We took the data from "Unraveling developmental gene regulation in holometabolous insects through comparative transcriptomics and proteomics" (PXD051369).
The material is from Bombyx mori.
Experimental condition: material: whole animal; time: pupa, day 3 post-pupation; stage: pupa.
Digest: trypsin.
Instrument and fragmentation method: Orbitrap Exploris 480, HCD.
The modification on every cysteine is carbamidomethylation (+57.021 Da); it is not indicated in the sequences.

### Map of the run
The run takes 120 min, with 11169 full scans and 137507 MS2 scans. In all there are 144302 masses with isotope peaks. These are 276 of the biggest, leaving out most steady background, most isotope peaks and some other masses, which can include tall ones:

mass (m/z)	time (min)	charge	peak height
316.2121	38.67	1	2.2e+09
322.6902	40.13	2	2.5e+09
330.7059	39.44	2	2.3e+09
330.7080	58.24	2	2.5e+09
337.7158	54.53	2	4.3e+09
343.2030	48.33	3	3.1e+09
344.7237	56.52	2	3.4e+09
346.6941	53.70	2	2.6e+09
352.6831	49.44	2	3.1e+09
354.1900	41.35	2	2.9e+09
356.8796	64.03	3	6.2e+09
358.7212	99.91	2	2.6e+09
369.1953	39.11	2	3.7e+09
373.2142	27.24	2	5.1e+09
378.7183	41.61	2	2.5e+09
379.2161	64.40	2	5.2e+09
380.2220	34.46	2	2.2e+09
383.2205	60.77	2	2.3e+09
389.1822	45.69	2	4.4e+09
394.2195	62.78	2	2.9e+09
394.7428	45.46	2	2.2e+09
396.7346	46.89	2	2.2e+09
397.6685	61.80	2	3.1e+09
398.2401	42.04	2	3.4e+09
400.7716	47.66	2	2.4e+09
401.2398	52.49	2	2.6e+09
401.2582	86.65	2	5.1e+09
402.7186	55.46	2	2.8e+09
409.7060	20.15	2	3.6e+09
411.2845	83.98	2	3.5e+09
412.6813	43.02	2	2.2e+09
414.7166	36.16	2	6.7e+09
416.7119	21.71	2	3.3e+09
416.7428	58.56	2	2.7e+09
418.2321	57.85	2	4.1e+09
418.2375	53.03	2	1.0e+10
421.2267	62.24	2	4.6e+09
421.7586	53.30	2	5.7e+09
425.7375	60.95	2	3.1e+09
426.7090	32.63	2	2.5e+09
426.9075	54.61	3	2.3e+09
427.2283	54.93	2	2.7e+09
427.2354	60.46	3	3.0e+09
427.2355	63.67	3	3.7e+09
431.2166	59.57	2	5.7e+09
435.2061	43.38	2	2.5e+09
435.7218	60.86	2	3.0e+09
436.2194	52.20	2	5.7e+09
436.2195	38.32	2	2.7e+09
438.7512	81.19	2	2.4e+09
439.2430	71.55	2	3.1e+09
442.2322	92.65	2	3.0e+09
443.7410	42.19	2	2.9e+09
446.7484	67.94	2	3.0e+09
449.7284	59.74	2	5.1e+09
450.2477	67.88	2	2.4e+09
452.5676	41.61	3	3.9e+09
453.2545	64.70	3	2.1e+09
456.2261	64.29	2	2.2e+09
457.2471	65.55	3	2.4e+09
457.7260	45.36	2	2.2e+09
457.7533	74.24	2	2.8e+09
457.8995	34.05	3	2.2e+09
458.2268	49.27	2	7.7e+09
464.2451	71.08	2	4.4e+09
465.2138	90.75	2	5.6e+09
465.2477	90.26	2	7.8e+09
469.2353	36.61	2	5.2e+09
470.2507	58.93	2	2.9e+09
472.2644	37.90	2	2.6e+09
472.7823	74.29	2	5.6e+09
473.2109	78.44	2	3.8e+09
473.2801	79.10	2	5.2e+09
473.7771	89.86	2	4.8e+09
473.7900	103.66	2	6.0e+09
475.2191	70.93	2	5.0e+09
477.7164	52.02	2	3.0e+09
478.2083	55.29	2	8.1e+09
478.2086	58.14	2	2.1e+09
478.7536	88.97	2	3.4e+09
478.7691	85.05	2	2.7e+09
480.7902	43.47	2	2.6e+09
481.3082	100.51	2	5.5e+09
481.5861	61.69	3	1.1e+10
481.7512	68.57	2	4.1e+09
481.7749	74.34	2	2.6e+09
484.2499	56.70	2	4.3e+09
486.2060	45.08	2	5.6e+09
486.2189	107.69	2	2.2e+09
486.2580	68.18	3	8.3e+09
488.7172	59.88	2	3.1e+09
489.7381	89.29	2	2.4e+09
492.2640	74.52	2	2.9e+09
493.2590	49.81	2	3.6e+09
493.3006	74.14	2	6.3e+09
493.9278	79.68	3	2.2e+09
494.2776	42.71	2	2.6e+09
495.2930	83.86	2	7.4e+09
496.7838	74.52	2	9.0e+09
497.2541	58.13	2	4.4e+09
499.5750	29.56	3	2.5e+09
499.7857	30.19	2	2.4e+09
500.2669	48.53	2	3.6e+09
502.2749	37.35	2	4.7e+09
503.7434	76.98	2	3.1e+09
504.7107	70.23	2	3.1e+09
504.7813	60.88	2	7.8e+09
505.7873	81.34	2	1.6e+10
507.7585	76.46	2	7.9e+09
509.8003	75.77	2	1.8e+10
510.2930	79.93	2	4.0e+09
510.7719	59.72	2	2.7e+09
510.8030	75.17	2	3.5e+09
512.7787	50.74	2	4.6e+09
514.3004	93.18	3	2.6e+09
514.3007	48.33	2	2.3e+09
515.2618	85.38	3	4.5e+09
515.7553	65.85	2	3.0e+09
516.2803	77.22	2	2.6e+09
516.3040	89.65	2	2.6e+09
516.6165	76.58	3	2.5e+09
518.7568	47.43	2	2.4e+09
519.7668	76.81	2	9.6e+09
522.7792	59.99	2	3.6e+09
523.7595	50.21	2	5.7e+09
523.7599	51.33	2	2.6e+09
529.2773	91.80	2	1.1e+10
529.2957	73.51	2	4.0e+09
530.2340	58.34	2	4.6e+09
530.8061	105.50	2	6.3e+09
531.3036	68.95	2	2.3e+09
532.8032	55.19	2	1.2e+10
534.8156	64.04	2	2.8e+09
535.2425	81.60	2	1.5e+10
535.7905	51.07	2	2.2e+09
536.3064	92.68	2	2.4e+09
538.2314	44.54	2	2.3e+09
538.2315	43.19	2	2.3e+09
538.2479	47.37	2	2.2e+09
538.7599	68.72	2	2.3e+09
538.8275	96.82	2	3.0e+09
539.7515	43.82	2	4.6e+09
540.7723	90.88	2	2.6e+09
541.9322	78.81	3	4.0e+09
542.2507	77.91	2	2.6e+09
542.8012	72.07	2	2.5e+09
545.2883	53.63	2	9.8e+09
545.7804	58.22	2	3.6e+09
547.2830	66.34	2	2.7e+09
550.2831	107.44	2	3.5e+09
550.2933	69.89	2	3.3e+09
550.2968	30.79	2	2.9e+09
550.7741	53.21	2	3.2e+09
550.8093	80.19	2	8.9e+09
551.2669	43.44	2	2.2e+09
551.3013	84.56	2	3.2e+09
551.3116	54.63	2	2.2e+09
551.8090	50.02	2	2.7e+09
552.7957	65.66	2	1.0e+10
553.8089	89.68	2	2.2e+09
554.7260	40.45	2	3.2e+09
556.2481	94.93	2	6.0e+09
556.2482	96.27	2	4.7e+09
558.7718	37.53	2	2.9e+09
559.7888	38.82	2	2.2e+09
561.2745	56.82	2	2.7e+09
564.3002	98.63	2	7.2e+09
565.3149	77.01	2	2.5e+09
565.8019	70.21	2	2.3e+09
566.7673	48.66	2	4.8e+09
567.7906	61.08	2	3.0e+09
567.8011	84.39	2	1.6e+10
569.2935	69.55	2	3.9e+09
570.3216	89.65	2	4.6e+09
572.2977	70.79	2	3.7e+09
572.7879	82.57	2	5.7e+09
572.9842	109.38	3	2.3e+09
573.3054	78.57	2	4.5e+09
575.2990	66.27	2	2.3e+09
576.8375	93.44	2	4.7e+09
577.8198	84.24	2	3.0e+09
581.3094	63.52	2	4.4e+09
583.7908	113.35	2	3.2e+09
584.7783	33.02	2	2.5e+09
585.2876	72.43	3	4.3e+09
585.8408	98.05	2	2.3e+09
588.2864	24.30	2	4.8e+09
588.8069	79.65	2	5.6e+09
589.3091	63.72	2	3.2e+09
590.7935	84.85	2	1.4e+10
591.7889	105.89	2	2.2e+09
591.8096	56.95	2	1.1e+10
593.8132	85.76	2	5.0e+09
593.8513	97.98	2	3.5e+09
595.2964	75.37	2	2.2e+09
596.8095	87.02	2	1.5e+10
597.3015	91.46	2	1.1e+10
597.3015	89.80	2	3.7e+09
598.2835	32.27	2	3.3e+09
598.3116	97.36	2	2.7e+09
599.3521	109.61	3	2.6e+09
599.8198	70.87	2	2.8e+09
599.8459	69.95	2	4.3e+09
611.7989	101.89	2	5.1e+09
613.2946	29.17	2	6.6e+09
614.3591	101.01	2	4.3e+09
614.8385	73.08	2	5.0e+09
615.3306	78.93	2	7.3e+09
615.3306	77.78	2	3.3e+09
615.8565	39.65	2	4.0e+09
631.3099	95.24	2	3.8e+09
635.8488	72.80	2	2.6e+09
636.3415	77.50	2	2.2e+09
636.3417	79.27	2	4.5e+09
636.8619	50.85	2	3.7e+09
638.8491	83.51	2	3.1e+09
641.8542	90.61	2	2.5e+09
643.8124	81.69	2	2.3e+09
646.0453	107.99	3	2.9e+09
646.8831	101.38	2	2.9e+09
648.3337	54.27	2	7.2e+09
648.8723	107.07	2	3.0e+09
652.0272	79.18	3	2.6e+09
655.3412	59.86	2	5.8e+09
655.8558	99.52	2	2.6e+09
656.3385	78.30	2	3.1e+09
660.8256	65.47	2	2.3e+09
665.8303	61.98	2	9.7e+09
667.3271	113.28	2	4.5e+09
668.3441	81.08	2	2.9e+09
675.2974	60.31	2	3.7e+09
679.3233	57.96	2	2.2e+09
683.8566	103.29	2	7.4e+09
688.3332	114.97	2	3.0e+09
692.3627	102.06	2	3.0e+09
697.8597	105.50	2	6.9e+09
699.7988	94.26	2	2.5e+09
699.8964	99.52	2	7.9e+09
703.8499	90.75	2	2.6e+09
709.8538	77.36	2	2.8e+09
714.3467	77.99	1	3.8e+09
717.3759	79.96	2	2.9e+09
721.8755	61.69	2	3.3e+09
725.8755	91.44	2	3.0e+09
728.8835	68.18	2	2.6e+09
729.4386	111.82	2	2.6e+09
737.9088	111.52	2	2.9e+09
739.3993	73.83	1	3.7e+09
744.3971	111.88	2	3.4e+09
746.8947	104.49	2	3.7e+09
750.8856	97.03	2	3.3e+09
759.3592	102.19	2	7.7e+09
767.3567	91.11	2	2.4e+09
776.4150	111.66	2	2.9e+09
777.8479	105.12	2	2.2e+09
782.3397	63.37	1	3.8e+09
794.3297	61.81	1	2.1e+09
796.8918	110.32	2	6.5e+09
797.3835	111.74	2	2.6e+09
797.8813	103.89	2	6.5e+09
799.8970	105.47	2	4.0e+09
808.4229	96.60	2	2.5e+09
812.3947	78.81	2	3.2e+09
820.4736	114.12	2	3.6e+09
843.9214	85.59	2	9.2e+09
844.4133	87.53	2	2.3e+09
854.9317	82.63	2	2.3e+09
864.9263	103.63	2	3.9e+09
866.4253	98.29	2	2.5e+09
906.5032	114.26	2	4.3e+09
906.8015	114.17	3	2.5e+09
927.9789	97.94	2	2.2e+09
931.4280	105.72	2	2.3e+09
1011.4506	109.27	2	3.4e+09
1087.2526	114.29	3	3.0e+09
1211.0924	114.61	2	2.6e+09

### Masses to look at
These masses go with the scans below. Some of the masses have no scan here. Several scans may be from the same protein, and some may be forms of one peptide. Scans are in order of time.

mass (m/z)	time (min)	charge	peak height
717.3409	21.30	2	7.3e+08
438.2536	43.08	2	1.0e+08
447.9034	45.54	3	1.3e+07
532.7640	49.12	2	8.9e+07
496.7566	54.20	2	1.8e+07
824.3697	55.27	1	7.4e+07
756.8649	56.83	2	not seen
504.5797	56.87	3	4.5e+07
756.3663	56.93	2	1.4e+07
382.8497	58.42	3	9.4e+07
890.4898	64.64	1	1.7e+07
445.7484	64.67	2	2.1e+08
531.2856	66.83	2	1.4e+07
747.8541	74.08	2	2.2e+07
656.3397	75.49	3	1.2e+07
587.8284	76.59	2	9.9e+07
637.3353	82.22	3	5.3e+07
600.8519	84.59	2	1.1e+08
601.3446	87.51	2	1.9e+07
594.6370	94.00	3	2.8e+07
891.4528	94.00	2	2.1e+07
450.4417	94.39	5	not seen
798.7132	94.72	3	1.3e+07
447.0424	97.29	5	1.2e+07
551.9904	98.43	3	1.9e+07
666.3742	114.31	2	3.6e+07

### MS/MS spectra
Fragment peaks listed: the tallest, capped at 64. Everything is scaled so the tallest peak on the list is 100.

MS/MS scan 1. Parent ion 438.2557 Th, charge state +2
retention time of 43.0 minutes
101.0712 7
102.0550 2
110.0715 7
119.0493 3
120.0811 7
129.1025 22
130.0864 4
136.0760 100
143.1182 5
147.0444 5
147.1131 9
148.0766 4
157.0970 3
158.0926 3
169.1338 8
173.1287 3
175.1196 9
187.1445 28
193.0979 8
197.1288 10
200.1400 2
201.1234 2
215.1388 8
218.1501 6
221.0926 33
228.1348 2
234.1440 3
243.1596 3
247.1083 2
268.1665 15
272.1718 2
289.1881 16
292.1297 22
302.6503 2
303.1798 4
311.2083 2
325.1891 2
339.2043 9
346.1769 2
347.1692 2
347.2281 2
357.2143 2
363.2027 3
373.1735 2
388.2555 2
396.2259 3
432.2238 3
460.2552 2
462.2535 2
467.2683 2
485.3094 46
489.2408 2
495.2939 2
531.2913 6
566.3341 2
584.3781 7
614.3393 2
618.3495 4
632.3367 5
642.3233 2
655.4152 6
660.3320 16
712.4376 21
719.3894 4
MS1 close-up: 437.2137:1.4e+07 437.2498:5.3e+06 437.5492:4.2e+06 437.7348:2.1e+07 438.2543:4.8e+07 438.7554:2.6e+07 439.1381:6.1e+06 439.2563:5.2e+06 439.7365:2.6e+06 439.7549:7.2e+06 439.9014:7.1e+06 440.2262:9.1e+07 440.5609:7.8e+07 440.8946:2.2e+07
Peaks accounted for:
129.10,y1-H2O
130.09,y1-NH3
136.08,immonium Y
147.11,y1
169.13,int. VP-CO
193.10,a2
197.13,int. VP
200.14,y2-H2O
201.12,y2-NH3
218.15,y2
221.09,b2
228.13,int. GAV
243.16,y5++
268.17,int. AVP
289.19,y3
292.13,b3
325.19,int. GAVP
339.20,int. PVAA
388.26,y4
485.31,y5
584.38,y6
655.42,y7
712.44,y8
Putative peptide: YGAVPVAAK - firm, 99%
Protein: Beta-galactosidase (100302607, A0A8R2R023)

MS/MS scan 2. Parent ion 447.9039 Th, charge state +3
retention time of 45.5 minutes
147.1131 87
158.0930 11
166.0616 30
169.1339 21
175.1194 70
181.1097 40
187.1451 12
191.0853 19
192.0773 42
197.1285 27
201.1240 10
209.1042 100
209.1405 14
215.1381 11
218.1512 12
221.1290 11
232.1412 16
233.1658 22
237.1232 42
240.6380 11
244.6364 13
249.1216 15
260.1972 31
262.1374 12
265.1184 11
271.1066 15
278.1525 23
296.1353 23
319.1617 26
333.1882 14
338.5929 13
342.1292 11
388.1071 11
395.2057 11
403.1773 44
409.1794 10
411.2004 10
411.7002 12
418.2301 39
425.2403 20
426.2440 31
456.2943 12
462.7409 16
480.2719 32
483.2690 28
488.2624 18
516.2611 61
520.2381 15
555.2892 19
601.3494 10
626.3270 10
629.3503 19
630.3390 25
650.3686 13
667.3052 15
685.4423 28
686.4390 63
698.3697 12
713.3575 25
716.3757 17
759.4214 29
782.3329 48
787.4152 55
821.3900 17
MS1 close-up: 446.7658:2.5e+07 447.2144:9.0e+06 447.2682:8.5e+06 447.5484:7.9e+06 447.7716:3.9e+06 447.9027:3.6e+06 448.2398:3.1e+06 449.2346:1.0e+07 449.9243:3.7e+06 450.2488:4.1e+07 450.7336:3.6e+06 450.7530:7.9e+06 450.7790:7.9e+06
Peaks accounted for:
147.11,y1
262.14,y2
296.14,int. SAH
319.16,y3
395.21,int. SAHV
403.18,b3
418.23,y4
462.74,b8++
488.26,a4
516.26,b4
555.29,y5
601.35,a5
626.33,y6
629.35,b5
698.37,b6-H2O
713.36,y7
716.38,b6
759.42,a7
787.42,b7
Putative peptide: MRDLISAHVGDK - firm, 99%
Protein: Beta-galactosidase (100302607, A0A8R2R023)

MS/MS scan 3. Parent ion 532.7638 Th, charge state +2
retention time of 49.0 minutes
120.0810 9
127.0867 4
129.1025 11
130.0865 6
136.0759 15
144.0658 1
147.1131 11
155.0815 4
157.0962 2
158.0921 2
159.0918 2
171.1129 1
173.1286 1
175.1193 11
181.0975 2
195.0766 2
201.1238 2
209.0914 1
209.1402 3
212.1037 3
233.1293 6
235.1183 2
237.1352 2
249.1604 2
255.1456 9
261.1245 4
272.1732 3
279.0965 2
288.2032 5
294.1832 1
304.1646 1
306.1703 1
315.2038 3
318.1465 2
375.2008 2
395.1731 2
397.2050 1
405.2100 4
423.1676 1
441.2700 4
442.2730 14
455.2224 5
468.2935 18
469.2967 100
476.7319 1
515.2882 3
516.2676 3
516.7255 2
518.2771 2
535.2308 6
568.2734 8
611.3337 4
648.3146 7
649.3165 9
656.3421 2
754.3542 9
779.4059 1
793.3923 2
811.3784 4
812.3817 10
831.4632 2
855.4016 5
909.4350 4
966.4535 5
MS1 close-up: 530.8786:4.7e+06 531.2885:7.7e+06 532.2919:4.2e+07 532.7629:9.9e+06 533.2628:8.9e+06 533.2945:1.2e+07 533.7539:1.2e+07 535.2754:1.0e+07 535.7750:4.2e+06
Peaks accounted for:
129.10,a2
136.08,immonium Y
157.10,b2
158.09,y1-NH3
175.12,y1
304.16,y2
375.20,y3
535.23,y4
648.31,y5
811.38,y6
Putative peptide: VGPYICAER - firm, 99%
Protein: Beta-galactosidase (100302607, A0A8R2R023)

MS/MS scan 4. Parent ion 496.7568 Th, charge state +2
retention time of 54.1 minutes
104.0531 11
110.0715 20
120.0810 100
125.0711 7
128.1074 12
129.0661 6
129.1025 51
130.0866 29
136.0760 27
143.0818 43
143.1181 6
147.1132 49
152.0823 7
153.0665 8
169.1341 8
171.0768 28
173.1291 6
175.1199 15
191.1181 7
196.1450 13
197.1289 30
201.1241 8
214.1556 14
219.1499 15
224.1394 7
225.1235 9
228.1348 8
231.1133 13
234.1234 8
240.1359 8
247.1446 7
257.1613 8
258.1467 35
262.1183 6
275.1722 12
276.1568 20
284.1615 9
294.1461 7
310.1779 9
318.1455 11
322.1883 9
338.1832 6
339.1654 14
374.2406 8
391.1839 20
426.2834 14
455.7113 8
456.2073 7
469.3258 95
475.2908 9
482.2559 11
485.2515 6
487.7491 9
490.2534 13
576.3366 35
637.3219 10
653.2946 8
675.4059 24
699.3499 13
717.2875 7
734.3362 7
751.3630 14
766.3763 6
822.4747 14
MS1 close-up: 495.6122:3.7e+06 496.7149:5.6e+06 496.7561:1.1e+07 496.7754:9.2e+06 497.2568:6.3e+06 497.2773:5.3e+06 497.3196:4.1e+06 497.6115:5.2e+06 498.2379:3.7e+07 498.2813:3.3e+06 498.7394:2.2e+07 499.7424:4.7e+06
Peaks accounted for:
120.08,immonium F
129.10,y1-H2O
130.09,y1-NH3
147.11,y1
214.16,a2
224.14,b2-H2O
225.12,b2-NH3
258.15,y2-H2O
276.16,y2
338.18,b3-H2O
339.17,b3-NH3
391.18,y3
485.25,b4-H2O
487.75,p-H2O++
490.25,y4
637.32,y5
699.35,b6-H2O
734.34,y6-NH3
751.36,y6
Putative peptide: QLNFVDEK - firm, 99%
Protein: Beta-galactosidase (100302607, A0A8R2R023)

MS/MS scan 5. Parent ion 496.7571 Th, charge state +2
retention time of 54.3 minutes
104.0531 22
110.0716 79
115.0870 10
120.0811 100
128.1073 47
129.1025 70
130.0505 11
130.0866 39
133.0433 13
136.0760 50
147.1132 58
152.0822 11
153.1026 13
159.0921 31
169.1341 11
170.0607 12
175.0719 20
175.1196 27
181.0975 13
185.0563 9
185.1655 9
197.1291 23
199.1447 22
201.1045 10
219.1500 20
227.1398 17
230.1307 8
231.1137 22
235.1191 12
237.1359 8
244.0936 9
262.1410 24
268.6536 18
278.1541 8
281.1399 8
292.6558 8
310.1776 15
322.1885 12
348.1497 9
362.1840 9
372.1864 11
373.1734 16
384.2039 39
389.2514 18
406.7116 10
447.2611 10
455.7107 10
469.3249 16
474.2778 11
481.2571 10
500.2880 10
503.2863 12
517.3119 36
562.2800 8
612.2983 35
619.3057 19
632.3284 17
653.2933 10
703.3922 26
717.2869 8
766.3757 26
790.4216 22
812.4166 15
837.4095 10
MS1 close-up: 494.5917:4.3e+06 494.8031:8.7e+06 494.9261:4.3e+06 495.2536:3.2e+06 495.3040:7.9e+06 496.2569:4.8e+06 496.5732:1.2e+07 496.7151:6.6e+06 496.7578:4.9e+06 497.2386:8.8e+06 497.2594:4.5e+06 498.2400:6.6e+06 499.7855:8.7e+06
Peaks accounted for:
120.08,immonium F
129.10,y1-H2O
130.09,y1-NH3
147.11,y1
373.17,y3-H2O
619.31,y5-H2O
Putative peptide: QLNFVDEK - tentative, 40%; or something else - tentative, 60%
Protein: Beta-galactosidase (100302607, A0A8R2R023), if the peptide is right

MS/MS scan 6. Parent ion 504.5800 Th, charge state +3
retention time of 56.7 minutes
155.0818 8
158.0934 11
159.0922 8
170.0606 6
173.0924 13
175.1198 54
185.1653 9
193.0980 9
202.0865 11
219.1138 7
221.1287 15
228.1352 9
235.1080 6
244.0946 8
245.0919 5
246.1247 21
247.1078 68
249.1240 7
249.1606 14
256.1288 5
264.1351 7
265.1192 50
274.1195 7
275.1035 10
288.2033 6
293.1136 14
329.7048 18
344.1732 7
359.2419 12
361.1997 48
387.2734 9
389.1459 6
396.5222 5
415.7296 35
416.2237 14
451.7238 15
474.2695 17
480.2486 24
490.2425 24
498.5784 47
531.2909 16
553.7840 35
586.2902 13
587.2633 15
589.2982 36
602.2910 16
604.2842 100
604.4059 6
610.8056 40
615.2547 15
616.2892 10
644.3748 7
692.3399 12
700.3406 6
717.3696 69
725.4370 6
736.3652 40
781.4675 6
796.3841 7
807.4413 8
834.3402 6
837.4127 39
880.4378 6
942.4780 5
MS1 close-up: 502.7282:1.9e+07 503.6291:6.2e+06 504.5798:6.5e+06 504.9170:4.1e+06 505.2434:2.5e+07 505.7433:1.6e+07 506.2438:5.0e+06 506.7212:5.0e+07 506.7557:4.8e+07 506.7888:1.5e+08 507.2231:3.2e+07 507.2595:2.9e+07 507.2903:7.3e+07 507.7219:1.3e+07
Peaks accounted for:
158.09,y1-NH3
175.12,y1
264.14,a2
274.12,b2-H2O
275.10,b2-NH3
329.70,y5++
387.27,y3
389.15,b3-NH3
415.73,y7++
480.25,y8++
498.58,p-H2O+++
553.78,y9++
602.29,y10-NH3++
610.81,y10++
692.34,y11++
Putative peptide: QYNFEGDRDLVR - firm, 99%
Protein: Beta-galactosidase (100302607, A0A8R2R023)

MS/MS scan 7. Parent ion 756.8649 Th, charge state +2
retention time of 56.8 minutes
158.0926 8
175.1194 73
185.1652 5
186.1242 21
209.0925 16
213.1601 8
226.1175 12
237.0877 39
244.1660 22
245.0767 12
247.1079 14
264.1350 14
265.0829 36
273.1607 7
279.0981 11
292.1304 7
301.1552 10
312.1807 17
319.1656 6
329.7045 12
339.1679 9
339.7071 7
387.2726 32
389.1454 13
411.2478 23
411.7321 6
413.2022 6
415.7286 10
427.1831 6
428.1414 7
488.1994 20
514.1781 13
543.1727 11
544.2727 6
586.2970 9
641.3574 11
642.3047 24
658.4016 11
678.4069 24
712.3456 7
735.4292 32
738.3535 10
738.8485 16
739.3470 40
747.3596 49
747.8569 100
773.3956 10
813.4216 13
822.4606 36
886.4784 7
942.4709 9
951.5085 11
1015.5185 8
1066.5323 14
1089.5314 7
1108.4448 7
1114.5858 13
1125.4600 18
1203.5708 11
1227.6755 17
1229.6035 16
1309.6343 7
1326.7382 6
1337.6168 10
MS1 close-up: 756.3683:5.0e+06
Peaks accounted for:
158.09,y1-NH3
175.12,y1
264.14,a2
292.13,b2
387.27,y3
389.15,b3-NH3
415.73,y7++
658.40,y5
747.36,p-H2O++
747.86,p-NH3++
813.42,y7-NH3
942.47,y8-NH3
1089.53,y9-NH3
1108.44,b9-NH3
1125.46,b9
1203.57,y10-NH3
1337.62,b11
Putative peptide: QYNFEGDRDLVR as its M+1 isotope - fair, 75%; or something else - speculative, 25%
Protein: Beta-galactosidase (100302607, A0A8R2R023), if the peptide is right

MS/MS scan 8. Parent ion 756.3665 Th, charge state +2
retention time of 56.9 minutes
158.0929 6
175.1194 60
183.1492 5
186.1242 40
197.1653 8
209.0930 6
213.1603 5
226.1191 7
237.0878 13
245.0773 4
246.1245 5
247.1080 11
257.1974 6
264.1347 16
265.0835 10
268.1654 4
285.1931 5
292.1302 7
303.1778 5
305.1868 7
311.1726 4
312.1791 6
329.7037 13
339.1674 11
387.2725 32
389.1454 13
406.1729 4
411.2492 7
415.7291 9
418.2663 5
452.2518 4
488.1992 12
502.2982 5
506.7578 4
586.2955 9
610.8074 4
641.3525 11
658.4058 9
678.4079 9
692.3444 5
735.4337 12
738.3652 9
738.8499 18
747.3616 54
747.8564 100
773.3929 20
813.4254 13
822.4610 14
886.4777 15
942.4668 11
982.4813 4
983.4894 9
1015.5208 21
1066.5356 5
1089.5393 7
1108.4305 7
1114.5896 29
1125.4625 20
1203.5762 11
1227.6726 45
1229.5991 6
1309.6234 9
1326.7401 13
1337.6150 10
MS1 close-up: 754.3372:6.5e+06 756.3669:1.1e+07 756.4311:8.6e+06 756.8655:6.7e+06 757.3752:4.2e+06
Same neutral mass as scan 6, in a different charge state and at about the same time. Recurring here: scan 6's y1, y3, y7++, y10++ and y11++.
Peaks accounted for:
158.09,y1-NH3
175.12,y1
213.16,int. LV
264.13,a2
292.13,b2
387.27,y3
389.15,b3-NH3
406.17,b3
415.73,y7++
502.30,y4
610.81,y10++
658.41,y5
692.34,y11++
747.36,p-H2O++
747.86,p-NH3++
813.43,y7-NH3
942.47,y8-NH3
1089.54,y9-NH3
1108.43,b9-NH3
1125.46,b9
1203.58,y10-NH3
1309.62,a11
1337.62,b11
Putative peptide: QYNFEGDRDLVR - firm, 99%
Protein: Beta-galactosidase (100302607, A0A8R2R023)

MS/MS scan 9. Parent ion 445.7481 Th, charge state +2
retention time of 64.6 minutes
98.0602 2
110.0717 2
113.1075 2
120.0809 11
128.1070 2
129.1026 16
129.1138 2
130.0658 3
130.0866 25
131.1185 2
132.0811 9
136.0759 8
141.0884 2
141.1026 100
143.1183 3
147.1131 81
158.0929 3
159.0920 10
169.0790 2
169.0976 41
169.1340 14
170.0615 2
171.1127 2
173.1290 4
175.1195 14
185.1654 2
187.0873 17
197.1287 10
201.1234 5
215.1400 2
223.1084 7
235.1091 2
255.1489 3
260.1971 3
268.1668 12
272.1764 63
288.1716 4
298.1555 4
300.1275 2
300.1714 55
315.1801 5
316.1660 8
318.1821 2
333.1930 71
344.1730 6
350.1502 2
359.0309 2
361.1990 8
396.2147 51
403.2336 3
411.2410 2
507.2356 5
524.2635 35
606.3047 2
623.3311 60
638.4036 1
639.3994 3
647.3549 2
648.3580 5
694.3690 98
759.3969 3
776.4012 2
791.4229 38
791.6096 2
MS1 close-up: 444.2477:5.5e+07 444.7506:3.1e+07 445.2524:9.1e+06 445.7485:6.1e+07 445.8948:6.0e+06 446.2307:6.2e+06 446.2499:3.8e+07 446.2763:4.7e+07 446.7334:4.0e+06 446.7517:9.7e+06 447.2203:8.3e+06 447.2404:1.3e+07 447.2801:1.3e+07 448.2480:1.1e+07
Peaks accounted for:
129.11,immonium R
136.08,immonium Y
158.09,y1-NH3
159.09,immonium W
169.13,a2
175.12,y1
197.13,b2
268.17,b3
344.17,y2-NH3
361.20,y2
396.21,y6++
507.24,y3-NH3
524.26,y3
606.30,y4-NH3
623.33,y4
694.37,y5
791.42,y6
Putative peptide: VPAVYWR - firm, 99%
Protein: Beta-galactosidase (100302607, A0A8R2R023)

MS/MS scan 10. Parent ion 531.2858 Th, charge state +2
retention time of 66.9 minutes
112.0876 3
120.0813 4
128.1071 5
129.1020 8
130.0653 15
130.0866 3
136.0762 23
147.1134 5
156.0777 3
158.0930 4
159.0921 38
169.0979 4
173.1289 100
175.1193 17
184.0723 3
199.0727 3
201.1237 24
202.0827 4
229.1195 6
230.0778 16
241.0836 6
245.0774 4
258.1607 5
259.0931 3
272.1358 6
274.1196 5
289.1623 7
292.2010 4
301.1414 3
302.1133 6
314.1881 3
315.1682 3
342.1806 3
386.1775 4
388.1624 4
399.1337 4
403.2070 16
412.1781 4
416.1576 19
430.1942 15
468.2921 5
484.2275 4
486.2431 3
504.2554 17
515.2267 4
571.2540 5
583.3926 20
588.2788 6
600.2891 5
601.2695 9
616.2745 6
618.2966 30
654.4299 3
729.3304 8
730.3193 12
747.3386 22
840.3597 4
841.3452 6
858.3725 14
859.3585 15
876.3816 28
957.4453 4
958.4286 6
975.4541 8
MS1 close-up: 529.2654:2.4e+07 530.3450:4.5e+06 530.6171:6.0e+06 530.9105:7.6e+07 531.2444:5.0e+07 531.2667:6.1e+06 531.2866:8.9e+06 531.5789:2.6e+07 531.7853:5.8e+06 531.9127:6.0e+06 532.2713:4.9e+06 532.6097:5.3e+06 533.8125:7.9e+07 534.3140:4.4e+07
Peaks accounted for:
112.09,immonium R-NH3
136.08,immonium Y
158.09,y1-NH3
175.12,y1
245.08,b2
292.20,y5++
583.39,y5
654.43,y6
Putative peptide: EDYAPVVIR - tentative, 60%; or something else - tentative, 40%
Protein: Beta-galactosidase (100302607, A0A8R2R023), if the peptide is right

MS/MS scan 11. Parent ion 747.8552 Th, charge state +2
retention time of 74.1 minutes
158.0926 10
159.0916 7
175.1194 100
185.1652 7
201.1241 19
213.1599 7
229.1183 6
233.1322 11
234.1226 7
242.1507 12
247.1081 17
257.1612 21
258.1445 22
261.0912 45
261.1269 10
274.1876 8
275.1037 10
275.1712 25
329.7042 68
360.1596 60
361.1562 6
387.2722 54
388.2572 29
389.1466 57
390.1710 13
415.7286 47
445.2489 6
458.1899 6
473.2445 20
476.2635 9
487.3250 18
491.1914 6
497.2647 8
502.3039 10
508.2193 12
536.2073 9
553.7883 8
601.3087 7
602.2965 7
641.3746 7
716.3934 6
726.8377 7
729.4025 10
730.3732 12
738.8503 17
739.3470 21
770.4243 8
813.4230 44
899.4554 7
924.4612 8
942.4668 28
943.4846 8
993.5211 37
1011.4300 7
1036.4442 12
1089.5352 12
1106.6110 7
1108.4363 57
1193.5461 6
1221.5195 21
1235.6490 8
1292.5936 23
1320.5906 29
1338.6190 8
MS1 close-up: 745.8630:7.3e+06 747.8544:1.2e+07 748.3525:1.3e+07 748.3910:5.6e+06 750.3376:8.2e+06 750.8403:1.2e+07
Relative to scan 6, the neutral mass is about 17.02 Da lighter. Shared peaks include scan 6's y1, y3, y7++ and y9++.
Peaks accounted for:
158.09,y1-NH3
175.12,y1
185.17,int. LV-CO
201.12,int. DL-CO
213.16,int. LV
229.12,int. DL
247.11,a2
257.16,y2-NH3
274.19,y2
275.10,b2
387.27,y3
389.15,b3
415.73,y7++
502.30,y4
553.79,y9++
602.30,y10-NH3++
641.37,y5-NH3
738.85,p-H2O++
739.35,p-NH3++
813.42,y7-NH3
942.47,y8-NH3
1089.54,y9-NH3
1108.44,b9
1221.52,b10
1292.59,a11
1320.59,b11
Putative peptide: [-17.0265]-QYNFEGDRDLVR - firm, 99%
Protein: Beta-galactosidase (100302607, A0A8R2R023)
Looks chimeric with: M[+15.9949]IELPYKEPGFR, charge 2, m/z 748.39; its peaks: b2 261.13, b3 390.17, y4 476.26, y8 993.52, y10 1235.65

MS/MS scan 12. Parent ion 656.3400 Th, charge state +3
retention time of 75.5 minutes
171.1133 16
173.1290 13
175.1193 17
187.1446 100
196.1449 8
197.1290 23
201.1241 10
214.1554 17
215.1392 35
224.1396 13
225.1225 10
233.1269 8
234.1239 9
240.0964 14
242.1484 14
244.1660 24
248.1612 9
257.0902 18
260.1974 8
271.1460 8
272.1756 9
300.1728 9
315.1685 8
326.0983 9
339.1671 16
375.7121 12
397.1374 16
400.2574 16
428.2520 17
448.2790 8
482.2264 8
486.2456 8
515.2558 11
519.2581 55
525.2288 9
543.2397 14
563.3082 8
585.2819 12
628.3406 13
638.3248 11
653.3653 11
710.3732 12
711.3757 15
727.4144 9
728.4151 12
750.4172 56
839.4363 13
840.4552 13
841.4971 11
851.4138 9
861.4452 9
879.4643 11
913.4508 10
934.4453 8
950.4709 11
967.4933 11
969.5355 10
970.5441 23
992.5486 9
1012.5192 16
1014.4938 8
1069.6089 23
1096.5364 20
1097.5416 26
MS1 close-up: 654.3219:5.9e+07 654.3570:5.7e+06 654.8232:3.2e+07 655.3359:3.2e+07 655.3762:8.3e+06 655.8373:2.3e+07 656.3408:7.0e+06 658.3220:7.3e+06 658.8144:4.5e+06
Peaks accounted for:
214.16,a2
224.14,b2-H2O
225.12,b2-NH3
242.15,b2
244.17,y2
339.17,b3-H2O
375.71,y7++
428.25,y4
653.37,y6
750.42,y7
861.45,y8-H2O
879.46,y8
992.55,y9
Putative peptide: QLN[+0.9840]FVDEKIEPPQPSPK - tentative, 60%; or QLNFVDEKIEPPQPSPK as its M+1 isotope - speculative, 5%; or something else - speculative, 35%
Protein: Beta-galactosidase (100302607, A0A8R2R023), if the peptide is right

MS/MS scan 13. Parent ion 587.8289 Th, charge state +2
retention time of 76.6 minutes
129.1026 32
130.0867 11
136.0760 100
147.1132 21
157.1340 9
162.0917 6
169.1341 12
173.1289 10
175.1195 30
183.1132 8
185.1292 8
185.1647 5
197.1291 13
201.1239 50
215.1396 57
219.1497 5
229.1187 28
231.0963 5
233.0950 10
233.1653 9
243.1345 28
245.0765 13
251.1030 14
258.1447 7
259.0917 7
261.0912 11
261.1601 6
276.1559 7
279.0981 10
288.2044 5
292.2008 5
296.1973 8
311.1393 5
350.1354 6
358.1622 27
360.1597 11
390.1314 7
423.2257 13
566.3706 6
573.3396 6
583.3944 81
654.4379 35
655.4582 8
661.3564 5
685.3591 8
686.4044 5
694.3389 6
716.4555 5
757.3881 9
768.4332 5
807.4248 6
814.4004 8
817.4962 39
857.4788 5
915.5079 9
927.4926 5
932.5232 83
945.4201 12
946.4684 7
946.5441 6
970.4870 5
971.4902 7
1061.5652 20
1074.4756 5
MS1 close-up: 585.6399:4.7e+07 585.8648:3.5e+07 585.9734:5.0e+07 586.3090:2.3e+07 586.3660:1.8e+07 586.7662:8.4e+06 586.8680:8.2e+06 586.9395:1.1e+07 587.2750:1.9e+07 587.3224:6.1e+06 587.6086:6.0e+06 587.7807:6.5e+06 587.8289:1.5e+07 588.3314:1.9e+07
Peaks accounted for:
136.08,immonium Y
169.13,int. PV-CO
175.12,y1
197.13,int. PV
215.14,a2
243.13,b2
245.08,int. ED
251.10,int. DY-CO
279.10,int. DY
288.20,y2
292.20,y5++
296.20,int. PVV
350.14,int. DYA
358.16,b3
566.37,y5-NH3
583.39,y5
654.44,y6
817.50,y7
932.52,y8
1061.57,y9
Putative peptide: LEDYAPVVIR - firm, 99%
Protein: Beta-galactosidase (100302607, A0A8R2R023)

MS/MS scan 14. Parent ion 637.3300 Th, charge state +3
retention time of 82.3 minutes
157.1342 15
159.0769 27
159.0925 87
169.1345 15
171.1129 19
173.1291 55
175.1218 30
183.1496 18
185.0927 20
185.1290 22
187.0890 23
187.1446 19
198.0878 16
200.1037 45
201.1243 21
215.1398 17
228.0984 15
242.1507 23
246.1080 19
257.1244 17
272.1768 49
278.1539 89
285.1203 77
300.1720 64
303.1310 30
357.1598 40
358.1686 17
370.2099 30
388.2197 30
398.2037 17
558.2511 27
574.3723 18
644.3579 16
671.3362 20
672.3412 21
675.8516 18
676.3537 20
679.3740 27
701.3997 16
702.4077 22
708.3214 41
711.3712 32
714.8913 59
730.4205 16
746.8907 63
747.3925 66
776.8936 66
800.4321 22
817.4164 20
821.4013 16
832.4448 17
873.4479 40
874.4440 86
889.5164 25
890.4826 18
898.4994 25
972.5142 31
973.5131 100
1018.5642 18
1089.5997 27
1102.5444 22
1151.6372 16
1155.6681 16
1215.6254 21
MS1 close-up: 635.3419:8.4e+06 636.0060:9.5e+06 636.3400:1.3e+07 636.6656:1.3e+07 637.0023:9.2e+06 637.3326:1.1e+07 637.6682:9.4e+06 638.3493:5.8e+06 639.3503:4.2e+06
Peaks accounted for:
159.09,immonium W
185.09,b2-H2O
574.37,y4
708.32,b6
821.40,b7
873.45,b15-H2O++
889.52,y7
1018.56,y8
1089.60,y9
Putative peptide: TTDKDFIAESDIWLKK - tentative, 55%; or something else - tentative, 45%
Protein: Beta-galactosidase (100302607, A0A8R2R023), if the peptide is right

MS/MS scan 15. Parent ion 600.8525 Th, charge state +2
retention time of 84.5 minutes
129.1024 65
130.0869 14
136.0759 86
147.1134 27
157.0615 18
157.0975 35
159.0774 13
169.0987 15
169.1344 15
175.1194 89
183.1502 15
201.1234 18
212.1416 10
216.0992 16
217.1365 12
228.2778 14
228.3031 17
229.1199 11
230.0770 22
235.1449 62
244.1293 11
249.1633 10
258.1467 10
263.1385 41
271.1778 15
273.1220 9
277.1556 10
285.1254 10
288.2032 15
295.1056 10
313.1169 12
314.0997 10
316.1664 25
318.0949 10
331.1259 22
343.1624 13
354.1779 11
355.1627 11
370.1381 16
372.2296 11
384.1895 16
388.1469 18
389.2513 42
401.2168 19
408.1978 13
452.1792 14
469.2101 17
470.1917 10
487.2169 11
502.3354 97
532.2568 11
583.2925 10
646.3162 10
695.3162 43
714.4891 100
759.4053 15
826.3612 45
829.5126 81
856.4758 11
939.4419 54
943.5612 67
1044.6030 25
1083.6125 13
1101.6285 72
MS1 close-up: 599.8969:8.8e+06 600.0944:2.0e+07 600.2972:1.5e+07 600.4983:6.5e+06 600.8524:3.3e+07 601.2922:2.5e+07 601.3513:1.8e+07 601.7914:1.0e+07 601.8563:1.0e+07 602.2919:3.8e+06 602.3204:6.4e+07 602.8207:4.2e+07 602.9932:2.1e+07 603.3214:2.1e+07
Peaks accounted for:
129.10,a2
157.10,b2
159.08,int. GT
175.12,y1
201.12,int. DI-CO
216.10,int. TN
229.12,int. DI
230.08,int. ND
258.15,b3
271.18,y2-NH3
273.12,int. GTN
288.20,y2
313.12,int. TND-H2O
331.13,int. TND
343.16,int. NDI
354.18,b4-H2O
355.16,b4-NH3
388.15,int. GTND
389.25,y3
469.21,b5-H2O
470.19,b5-NH3
487.22,b5
502.34,y4
714.49,y6
829.51,y7
943.56,y8
1044.60,y9
1083.61,y10-H2O
1101.63,y10
Putative peptide: VGTNDIVLTLR - firm, 99%
Protein: Beta-galactosidase (100302607, A0A8R2R023)
Looks chimeric with: VYLMYMPER, charge 2, m/z 601.29; its peaks: b2 263.14, y3 401.22, y4 532.26, y5 695.32, y6 826.36, y7 939.44

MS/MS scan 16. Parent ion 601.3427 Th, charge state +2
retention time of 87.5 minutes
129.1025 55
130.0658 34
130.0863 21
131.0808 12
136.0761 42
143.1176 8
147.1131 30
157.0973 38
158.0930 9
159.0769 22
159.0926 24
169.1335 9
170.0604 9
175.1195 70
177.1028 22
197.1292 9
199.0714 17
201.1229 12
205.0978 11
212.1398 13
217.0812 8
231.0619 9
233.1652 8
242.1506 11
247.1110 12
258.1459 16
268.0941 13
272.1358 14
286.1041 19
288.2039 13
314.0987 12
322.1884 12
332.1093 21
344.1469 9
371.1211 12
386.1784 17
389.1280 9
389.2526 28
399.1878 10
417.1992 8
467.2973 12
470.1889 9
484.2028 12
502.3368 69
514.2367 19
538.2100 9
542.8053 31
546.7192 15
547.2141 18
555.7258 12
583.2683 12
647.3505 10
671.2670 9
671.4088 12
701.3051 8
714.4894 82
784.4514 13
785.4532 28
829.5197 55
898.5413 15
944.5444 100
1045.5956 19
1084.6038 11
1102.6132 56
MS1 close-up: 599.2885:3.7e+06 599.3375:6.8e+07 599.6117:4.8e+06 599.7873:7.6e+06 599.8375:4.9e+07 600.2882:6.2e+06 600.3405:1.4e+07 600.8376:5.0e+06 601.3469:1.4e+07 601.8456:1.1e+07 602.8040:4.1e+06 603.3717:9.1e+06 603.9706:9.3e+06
Relative to scan 15, the neutral mass is about 0.98 Da heavier. Shared peaks include that scan's b2, b3, y1, y2, y3, y4, y6 and y7. Moved by the same mass: that scan's y8 to 944.54, y9 to 1045.60, y10 to 1102.61.
Peaks accounted for:
129.10,a2
131.08,int. GT-CO
157.10,b2
158.09,y1-NH3
159.08,int. GT
175.12,y1
199.07,int. TN[+0.9840]-H2O
217.08,int. TN[+0.9840]
231.06,int. N[+0.9840]D
258.15,b3
288.20,y2
314.10,int. TN[+0.9840]D-H2O
332.11,int. TN[+0.9840]D
344.15,int. N[+0.9840]DI
389.25,y3
470.19,b5-H2O
502.34,y4
542.81,y10-H2O++
583.27,b6-H2O
714.49,y6
829.52,y7
944.54,y8
1045.60,y9
1084.60,y10-H2O
1102.61,y10
Putative peptide: VGTN[+0.9840]DIVLTLR - firm, 99%
Protein: Beta-galactosidase (100302607, A0A8R2R023)

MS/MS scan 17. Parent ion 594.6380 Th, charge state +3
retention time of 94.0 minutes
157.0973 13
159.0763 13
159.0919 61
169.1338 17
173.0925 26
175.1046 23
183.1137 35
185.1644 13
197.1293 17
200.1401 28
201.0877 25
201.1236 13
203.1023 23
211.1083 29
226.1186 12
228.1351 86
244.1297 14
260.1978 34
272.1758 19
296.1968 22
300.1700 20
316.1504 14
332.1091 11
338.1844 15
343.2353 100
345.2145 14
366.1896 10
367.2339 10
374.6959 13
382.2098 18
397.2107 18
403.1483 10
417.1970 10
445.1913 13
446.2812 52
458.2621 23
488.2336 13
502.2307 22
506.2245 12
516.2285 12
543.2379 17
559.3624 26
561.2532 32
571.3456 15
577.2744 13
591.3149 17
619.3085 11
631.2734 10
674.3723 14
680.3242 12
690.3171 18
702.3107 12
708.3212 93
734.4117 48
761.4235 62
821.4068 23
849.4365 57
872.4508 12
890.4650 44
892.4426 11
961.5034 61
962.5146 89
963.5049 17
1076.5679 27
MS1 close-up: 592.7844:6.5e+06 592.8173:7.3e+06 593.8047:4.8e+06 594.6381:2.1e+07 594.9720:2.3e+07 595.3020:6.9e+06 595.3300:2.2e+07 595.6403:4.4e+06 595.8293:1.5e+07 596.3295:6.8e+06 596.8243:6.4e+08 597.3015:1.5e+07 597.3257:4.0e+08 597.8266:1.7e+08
Peaks accounted for:
159.09,immonium W
203.10,b2
260.20,y2
316.15,int. SDI
332.11,int. ESD
403.15,int. AESD
445.19,int. ESDI
446.28,y3
502.23,int. SDIW
506.22,int. DKDF
543.24,b5-H2O
559.36,y4
561.25,b5
680.32,a6
690.32,b6-H2O
708.32,b6
761.42,y6
821.41,b7
872.45,y7-H2O
890.47,y7
892.44,b8
961.50,y8
Putative peptide: TTDKDFIAESDIWLK - firm, 99%
Protein: Beta-galactosidase (100302607, A0A8R2R023)

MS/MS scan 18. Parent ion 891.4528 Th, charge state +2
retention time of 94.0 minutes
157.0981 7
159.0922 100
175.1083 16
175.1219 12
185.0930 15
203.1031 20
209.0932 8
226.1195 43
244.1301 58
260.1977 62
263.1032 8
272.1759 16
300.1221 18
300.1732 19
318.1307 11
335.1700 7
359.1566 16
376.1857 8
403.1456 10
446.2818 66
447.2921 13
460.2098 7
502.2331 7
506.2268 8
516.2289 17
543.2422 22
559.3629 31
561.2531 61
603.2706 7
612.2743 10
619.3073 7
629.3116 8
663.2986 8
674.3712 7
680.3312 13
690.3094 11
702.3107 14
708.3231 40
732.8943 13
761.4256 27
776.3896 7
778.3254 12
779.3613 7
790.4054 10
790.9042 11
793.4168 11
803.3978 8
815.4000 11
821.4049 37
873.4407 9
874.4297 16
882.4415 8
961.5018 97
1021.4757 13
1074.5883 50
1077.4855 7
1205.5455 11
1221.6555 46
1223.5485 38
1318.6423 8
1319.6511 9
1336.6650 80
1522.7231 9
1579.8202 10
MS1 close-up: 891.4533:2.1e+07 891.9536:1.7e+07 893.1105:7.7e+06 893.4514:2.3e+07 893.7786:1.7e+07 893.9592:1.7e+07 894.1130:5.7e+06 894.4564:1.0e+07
The same neutral mass as scan 17, at another charge and at about the same time. Recurring here: scan 17's b5, b6, b7, y2, y3, y4, y6 and y8.
Peaks accounted for:
159.09,immonium W
175.11,a2
185.09,b2-H2O
203.10,b2
244.13,int. DK
260.20,y2
263.10,int. DF
272.18,int. IW-CO
300.12,b3-H2O
300.17,int. IW
318.13,b3
359.16,int. DKD
376.19,int. DFI
403.15,int. AESD
446.28,y3
502.23,int. SDIW
506.23,int. DKDF
543.24,b5-H2O
559.36,y4
561.25,b5
603.27,b11-H2O++
612.27,b11++
680.33,a6
690.31,b6-H2O
708.32,b6
732.89,y12++
761.43,y6
790.41,y13++
790.90,y13++ 13C
793.42,a7
803.40,b7-H2O
821.40,b7
873.44,y7-NH3
874.43,b8-H2O
882.44,p-H2O++
961.50,y8
1074.59,y9
1205.55,b11-H2O
1221.66,y10
1223.55,b11
1319.65,y11-NH3
1522.72,b13
1579.82,y13
Putative peptide: TTDKDFIAESDIWLK - firm, 99%
Protein: Beta-galactosidase (100302607, A0A8R2R023)

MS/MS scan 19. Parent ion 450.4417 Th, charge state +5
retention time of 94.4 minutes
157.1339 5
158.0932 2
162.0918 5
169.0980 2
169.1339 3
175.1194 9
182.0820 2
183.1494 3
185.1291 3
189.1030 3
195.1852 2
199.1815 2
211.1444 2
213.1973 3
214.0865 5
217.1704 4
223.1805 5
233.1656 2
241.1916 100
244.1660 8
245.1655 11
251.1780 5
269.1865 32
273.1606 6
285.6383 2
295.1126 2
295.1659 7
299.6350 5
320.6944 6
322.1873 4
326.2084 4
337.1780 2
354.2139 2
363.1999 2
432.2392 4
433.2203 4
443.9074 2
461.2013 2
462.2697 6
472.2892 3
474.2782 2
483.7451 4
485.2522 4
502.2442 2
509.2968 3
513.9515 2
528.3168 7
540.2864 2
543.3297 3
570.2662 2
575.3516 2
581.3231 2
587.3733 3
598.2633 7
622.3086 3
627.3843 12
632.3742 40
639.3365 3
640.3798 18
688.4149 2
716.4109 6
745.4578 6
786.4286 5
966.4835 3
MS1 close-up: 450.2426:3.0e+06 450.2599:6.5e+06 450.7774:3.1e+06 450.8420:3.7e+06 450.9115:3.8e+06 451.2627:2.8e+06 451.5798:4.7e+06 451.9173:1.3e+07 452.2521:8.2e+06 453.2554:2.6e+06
Peaks accounted for:
158.09,y1-NH3
175.12,y1
295.11,b2
322.19,y2
443.91,y11+++
483.75,y8++
485.25,y3
513.95,y13+++
540.29,y9++
622.31,y4
966.48,y8
Putative peptide: FM[+15.9949]IDGKPLHIISGSLHYFR as its M+1 isotope - good, 85%; or something else - speculative, 15%
Protein: Beta-galactosidase (100302607, A0A8R2R023)

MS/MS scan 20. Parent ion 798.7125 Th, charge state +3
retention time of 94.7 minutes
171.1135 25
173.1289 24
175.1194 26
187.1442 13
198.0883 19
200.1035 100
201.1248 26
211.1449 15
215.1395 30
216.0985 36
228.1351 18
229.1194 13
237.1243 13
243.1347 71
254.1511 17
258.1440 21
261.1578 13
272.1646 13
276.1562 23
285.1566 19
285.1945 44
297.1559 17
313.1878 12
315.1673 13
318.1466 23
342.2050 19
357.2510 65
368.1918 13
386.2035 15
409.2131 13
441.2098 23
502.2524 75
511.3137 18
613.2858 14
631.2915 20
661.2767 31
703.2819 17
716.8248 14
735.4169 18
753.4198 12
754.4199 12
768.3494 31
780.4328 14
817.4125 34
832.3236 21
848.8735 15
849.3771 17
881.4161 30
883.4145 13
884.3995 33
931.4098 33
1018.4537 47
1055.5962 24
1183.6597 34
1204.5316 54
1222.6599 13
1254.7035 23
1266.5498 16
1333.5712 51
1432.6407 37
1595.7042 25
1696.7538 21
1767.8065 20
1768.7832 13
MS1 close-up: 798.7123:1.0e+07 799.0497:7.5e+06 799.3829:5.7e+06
Peaks accounted for:
171.11,int. GL
173.13,int. TV-CO
198.09,int. NT-H2O
200.10,b3
201.12,int. TV
216.10,int. NT
228.14,int. LN
229.12,int. VE
258.14,y2-H2O
276.16,y2
285.16,int. GLN
285.19,a4
297.16,int. NTV-H2O
313.19,b4
315.17,int. NTV
386.20,int. GLNT
502.25,y4
613.29,y5-H2O
631.29,y5
716.82,y11++
768.35,y6
848.87,y13++
849.38,y13++ 13C
884.40,y14++
931.41,y7
1018.45,y8
1204.53,y9
1333.57,y10
1432.64,y11
1595.70,y12
1696.75,y13
1767.81,y14
Putative peptide: AAGLNTVATYVEWSYHEPEEK - firm, 99%
Protein: Beta-galactosidase (100302607, A0A8R2R023)

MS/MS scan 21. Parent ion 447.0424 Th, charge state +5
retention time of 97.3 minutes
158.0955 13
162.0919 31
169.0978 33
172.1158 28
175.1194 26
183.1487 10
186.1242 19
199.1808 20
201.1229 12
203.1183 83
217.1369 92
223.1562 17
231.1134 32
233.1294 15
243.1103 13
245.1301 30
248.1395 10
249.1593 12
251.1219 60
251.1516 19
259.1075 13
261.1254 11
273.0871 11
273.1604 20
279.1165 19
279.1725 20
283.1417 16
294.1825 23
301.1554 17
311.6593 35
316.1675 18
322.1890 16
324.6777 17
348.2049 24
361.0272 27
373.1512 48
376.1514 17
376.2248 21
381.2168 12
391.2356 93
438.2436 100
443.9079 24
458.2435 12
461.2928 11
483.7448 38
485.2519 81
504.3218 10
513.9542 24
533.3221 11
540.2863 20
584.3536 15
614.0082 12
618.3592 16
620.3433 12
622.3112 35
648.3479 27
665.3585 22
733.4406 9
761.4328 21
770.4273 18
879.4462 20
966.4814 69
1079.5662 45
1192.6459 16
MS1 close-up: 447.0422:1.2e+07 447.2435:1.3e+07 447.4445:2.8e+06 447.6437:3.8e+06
Peaks accounted for:
158.10,y1-NH3
175.12,y1
251.12,a2
279.12,b2
311.66,y4++
322.19,y2
348.20,int. PLH
443.91,y11+++
483.74,y8++
485.25,y3
513.95,y13+++
540.29,y9++
614.01,y16+++
622.31,y4
665.36,y11++
770.43,y13++
879.45,y7
966.48,y8
1079.57,y9
1192.65,y10
Putative peptide: FMIDGKPLHIISGSLHYFR - firm, 99%
Protein: Beta-galactosidase (100302607, A0A8R2R023)

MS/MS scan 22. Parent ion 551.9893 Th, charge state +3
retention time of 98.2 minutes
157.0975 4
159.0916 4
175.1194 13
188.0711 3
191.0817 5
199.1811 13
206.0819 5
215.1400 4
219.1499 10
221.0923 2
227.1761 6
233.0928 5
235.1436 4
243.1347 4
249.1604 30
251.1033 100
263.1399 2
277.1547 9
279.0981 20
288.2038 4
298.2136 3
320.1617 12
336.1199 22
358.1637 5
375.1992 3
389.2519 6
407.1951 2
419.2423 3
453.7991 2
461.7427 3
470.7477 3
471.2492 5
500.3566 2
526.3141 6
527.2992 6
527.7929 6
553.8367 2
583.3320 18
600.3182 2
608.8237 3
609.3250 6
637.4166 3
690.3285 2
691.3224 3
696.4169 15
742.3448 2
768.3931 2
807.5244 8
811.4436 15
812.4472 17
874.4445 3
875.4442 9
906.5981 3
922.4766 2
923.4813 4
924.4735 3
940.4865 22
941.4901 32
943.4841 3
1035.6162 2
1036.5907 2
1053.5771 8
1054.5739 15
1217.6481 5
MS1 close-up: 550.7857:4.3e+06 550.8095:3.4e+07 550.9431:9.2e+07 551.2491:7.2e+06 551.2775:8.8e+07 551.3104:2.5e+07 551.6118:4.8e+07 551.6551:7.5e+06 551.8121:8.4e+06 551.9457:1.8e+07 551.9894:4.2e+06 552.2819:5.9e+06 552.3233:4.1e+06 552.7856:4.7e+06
Peaks accounted for:
175.12,y1
219.15,a2
288.20,y2
375.20,b3
453.80,y8++
500.36,y4
553.84,y10++
600.32,b6-H2O
637.42,y5
807.52,y7
906.60,y8
Putative peptide: FVQTAAEVGLHVLLR as its M+1 isotope - good, 90%
Protein: Beta-galactosidase (100302607, A0A8R2R023)

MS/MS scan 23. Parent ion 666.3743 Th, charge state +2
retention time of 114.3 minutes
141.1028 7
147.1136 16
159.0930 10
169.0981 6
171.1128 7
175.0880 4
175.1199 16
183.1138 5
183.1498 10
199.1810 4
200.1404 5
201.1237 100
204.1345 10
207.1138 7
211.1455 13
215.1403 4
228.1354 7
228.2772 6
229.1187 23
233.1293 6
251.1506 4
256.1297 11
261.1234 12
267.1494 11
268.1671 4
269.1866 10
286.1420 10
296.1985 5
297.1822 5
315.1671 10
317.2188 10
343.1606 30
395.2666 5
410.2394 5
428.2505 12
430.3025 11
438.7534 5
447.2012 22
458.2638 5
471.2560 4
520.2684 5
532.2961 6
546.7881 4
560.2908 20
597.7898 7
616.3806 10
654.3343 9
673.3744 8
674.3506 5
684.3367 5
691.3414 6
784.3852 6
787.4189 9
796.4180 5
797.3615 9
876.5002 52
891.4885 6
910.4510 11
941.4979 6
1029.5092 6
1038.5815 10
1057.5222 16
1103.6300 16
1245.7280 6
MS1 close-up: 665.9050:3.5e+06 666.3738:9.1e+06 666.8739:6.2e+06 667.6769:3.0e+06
Peaks accounted for:
147.11,y1
159.09,immonium W
171.11,int. LG
183.15,int. LP-CO
201.12,a2
204.13,y2
211.15,int. LP
228.14,int. LGG
229.12,b2
233.13,int. PY-CO
261.12,int. PY
268.17,int. GLP
286.14,b3
315.17,a4
317.22,y3
343.16,b4
430.30,y4
438.75,y7++
447.20,int. PYW
560.29,int. LPYW
616.38,y5
673.37,int. PYWLL
876.50,y7
1103.63,y10
Putative peptide: DLGGLPYWLLGK - firm, 99%
Protein: Beta-galactosidase (100302607, A0A8R2R023)

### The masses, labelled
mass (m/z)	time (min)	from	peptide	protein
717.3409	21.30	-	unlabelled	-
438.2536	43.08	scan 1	YGAVPVAAK	Beta-galactosidase (A0A8R2R023)
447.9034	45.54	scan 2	MRDLISAHVGDK	Beta-galactosidase (A0A8R2R023)
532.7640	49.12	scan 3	VGPYICAER	Beta-galactosidase (A0A8R2R023)
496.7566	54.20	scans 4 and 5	QLNFVDEK	Beta-galactosidase (A0A8R2R023)
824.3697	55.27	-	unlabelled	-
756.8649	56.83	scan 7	QYNFEGDRDLVR as its M+1 isotope (uncertain)	Beta-galactosidase (A0A8R2R023), if the peptide is right
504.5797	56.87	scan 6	QYNFEGDRDLVR	Beta-galactosidase (A0A8R2R023)
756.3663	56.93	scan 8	QYNFEGDRDLVR	Beta-galactosidase (A0A8R2R023)
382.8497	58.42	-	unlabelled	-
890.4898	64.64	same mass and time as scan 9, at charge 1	VPAVYWR	Beta-galactosidase (A0A8R2R023)
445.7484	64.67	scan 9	VPAVYWR	Beta-galactosidase (A0A8R2R023)
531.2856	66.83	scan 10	EDYAPVVIR (uncertain)	Beta-galactosidase (A0A8R2R023), if the peptide is right
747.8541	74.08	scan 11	[-17.0265]-QYNFEGDRDLVR	Beta-galactosidase (A0A8R2R023)
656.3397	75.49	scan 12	QLN[+0.9840]FVDEKIEPPQPSPK (uncertain)	Beta-galactosidase (A0A8R2R023), if the peptide is right
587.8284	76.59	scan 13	LEDYAPVVIR	Beta-galactosidase (A0A8R2R023)
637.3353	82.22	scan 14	TTDKDFIAESDIWLKK (uncertain)	Beta-galactosidase (A0A8R2R023), if the peptide is right
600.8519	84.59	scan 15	VGTNDIVLTLR	Beta-galactosidase (A0A8R2R023)
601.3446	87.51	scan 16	VGTN[+0.9840]DIVLTLR	Beta-galactosidase (A0A8R2R023)
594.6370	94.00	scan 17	TTDKDFIAESDIWLK	Beta-galactosidase (A0A8R2R023)
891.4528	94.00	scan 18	TTDKDFIAESDIWLK	Beta-galactosidase (A0A8R2R023)
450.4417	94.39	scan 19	FM[+15.9949]IDGKPLHIISGSLHYFR as its M+1 isotope	Beta-galactosidase (A0A8R2R023)
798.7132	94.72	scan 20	AAGLNTVATYVEWSYHEPEEK	Beta-galactosidase (A0A8R2R023)
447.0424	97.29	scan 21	FMIDGKPLHIISGSLHYFR	Beta-galactosidase (A0A8R2R023)
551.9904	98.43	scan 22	FVQTAAEVGLHVLLR as its M+1 isotope	Beta-galactosidase (A0A8R2R023)
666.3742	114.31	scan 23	DLGGLPYWLLGK	Beta-galactosidase (A0A8R2R023)

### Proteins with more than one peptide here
- Scans 1, 2, 3, 4, 6, 8, 9, 11, 13, 15, 16, 17, 18, 19, 20, 21, 22 and 23: 13 peptides of Beta-galactosidase (100302607, A0A8R2R023). These scans cover residues 20-29, 57-82, 90-158, 166-180, 219-230, 299-309, 373-380 and 392-400 of its 2942 residues. Scans 5, 7, 10, 12 and 14 may belong here too.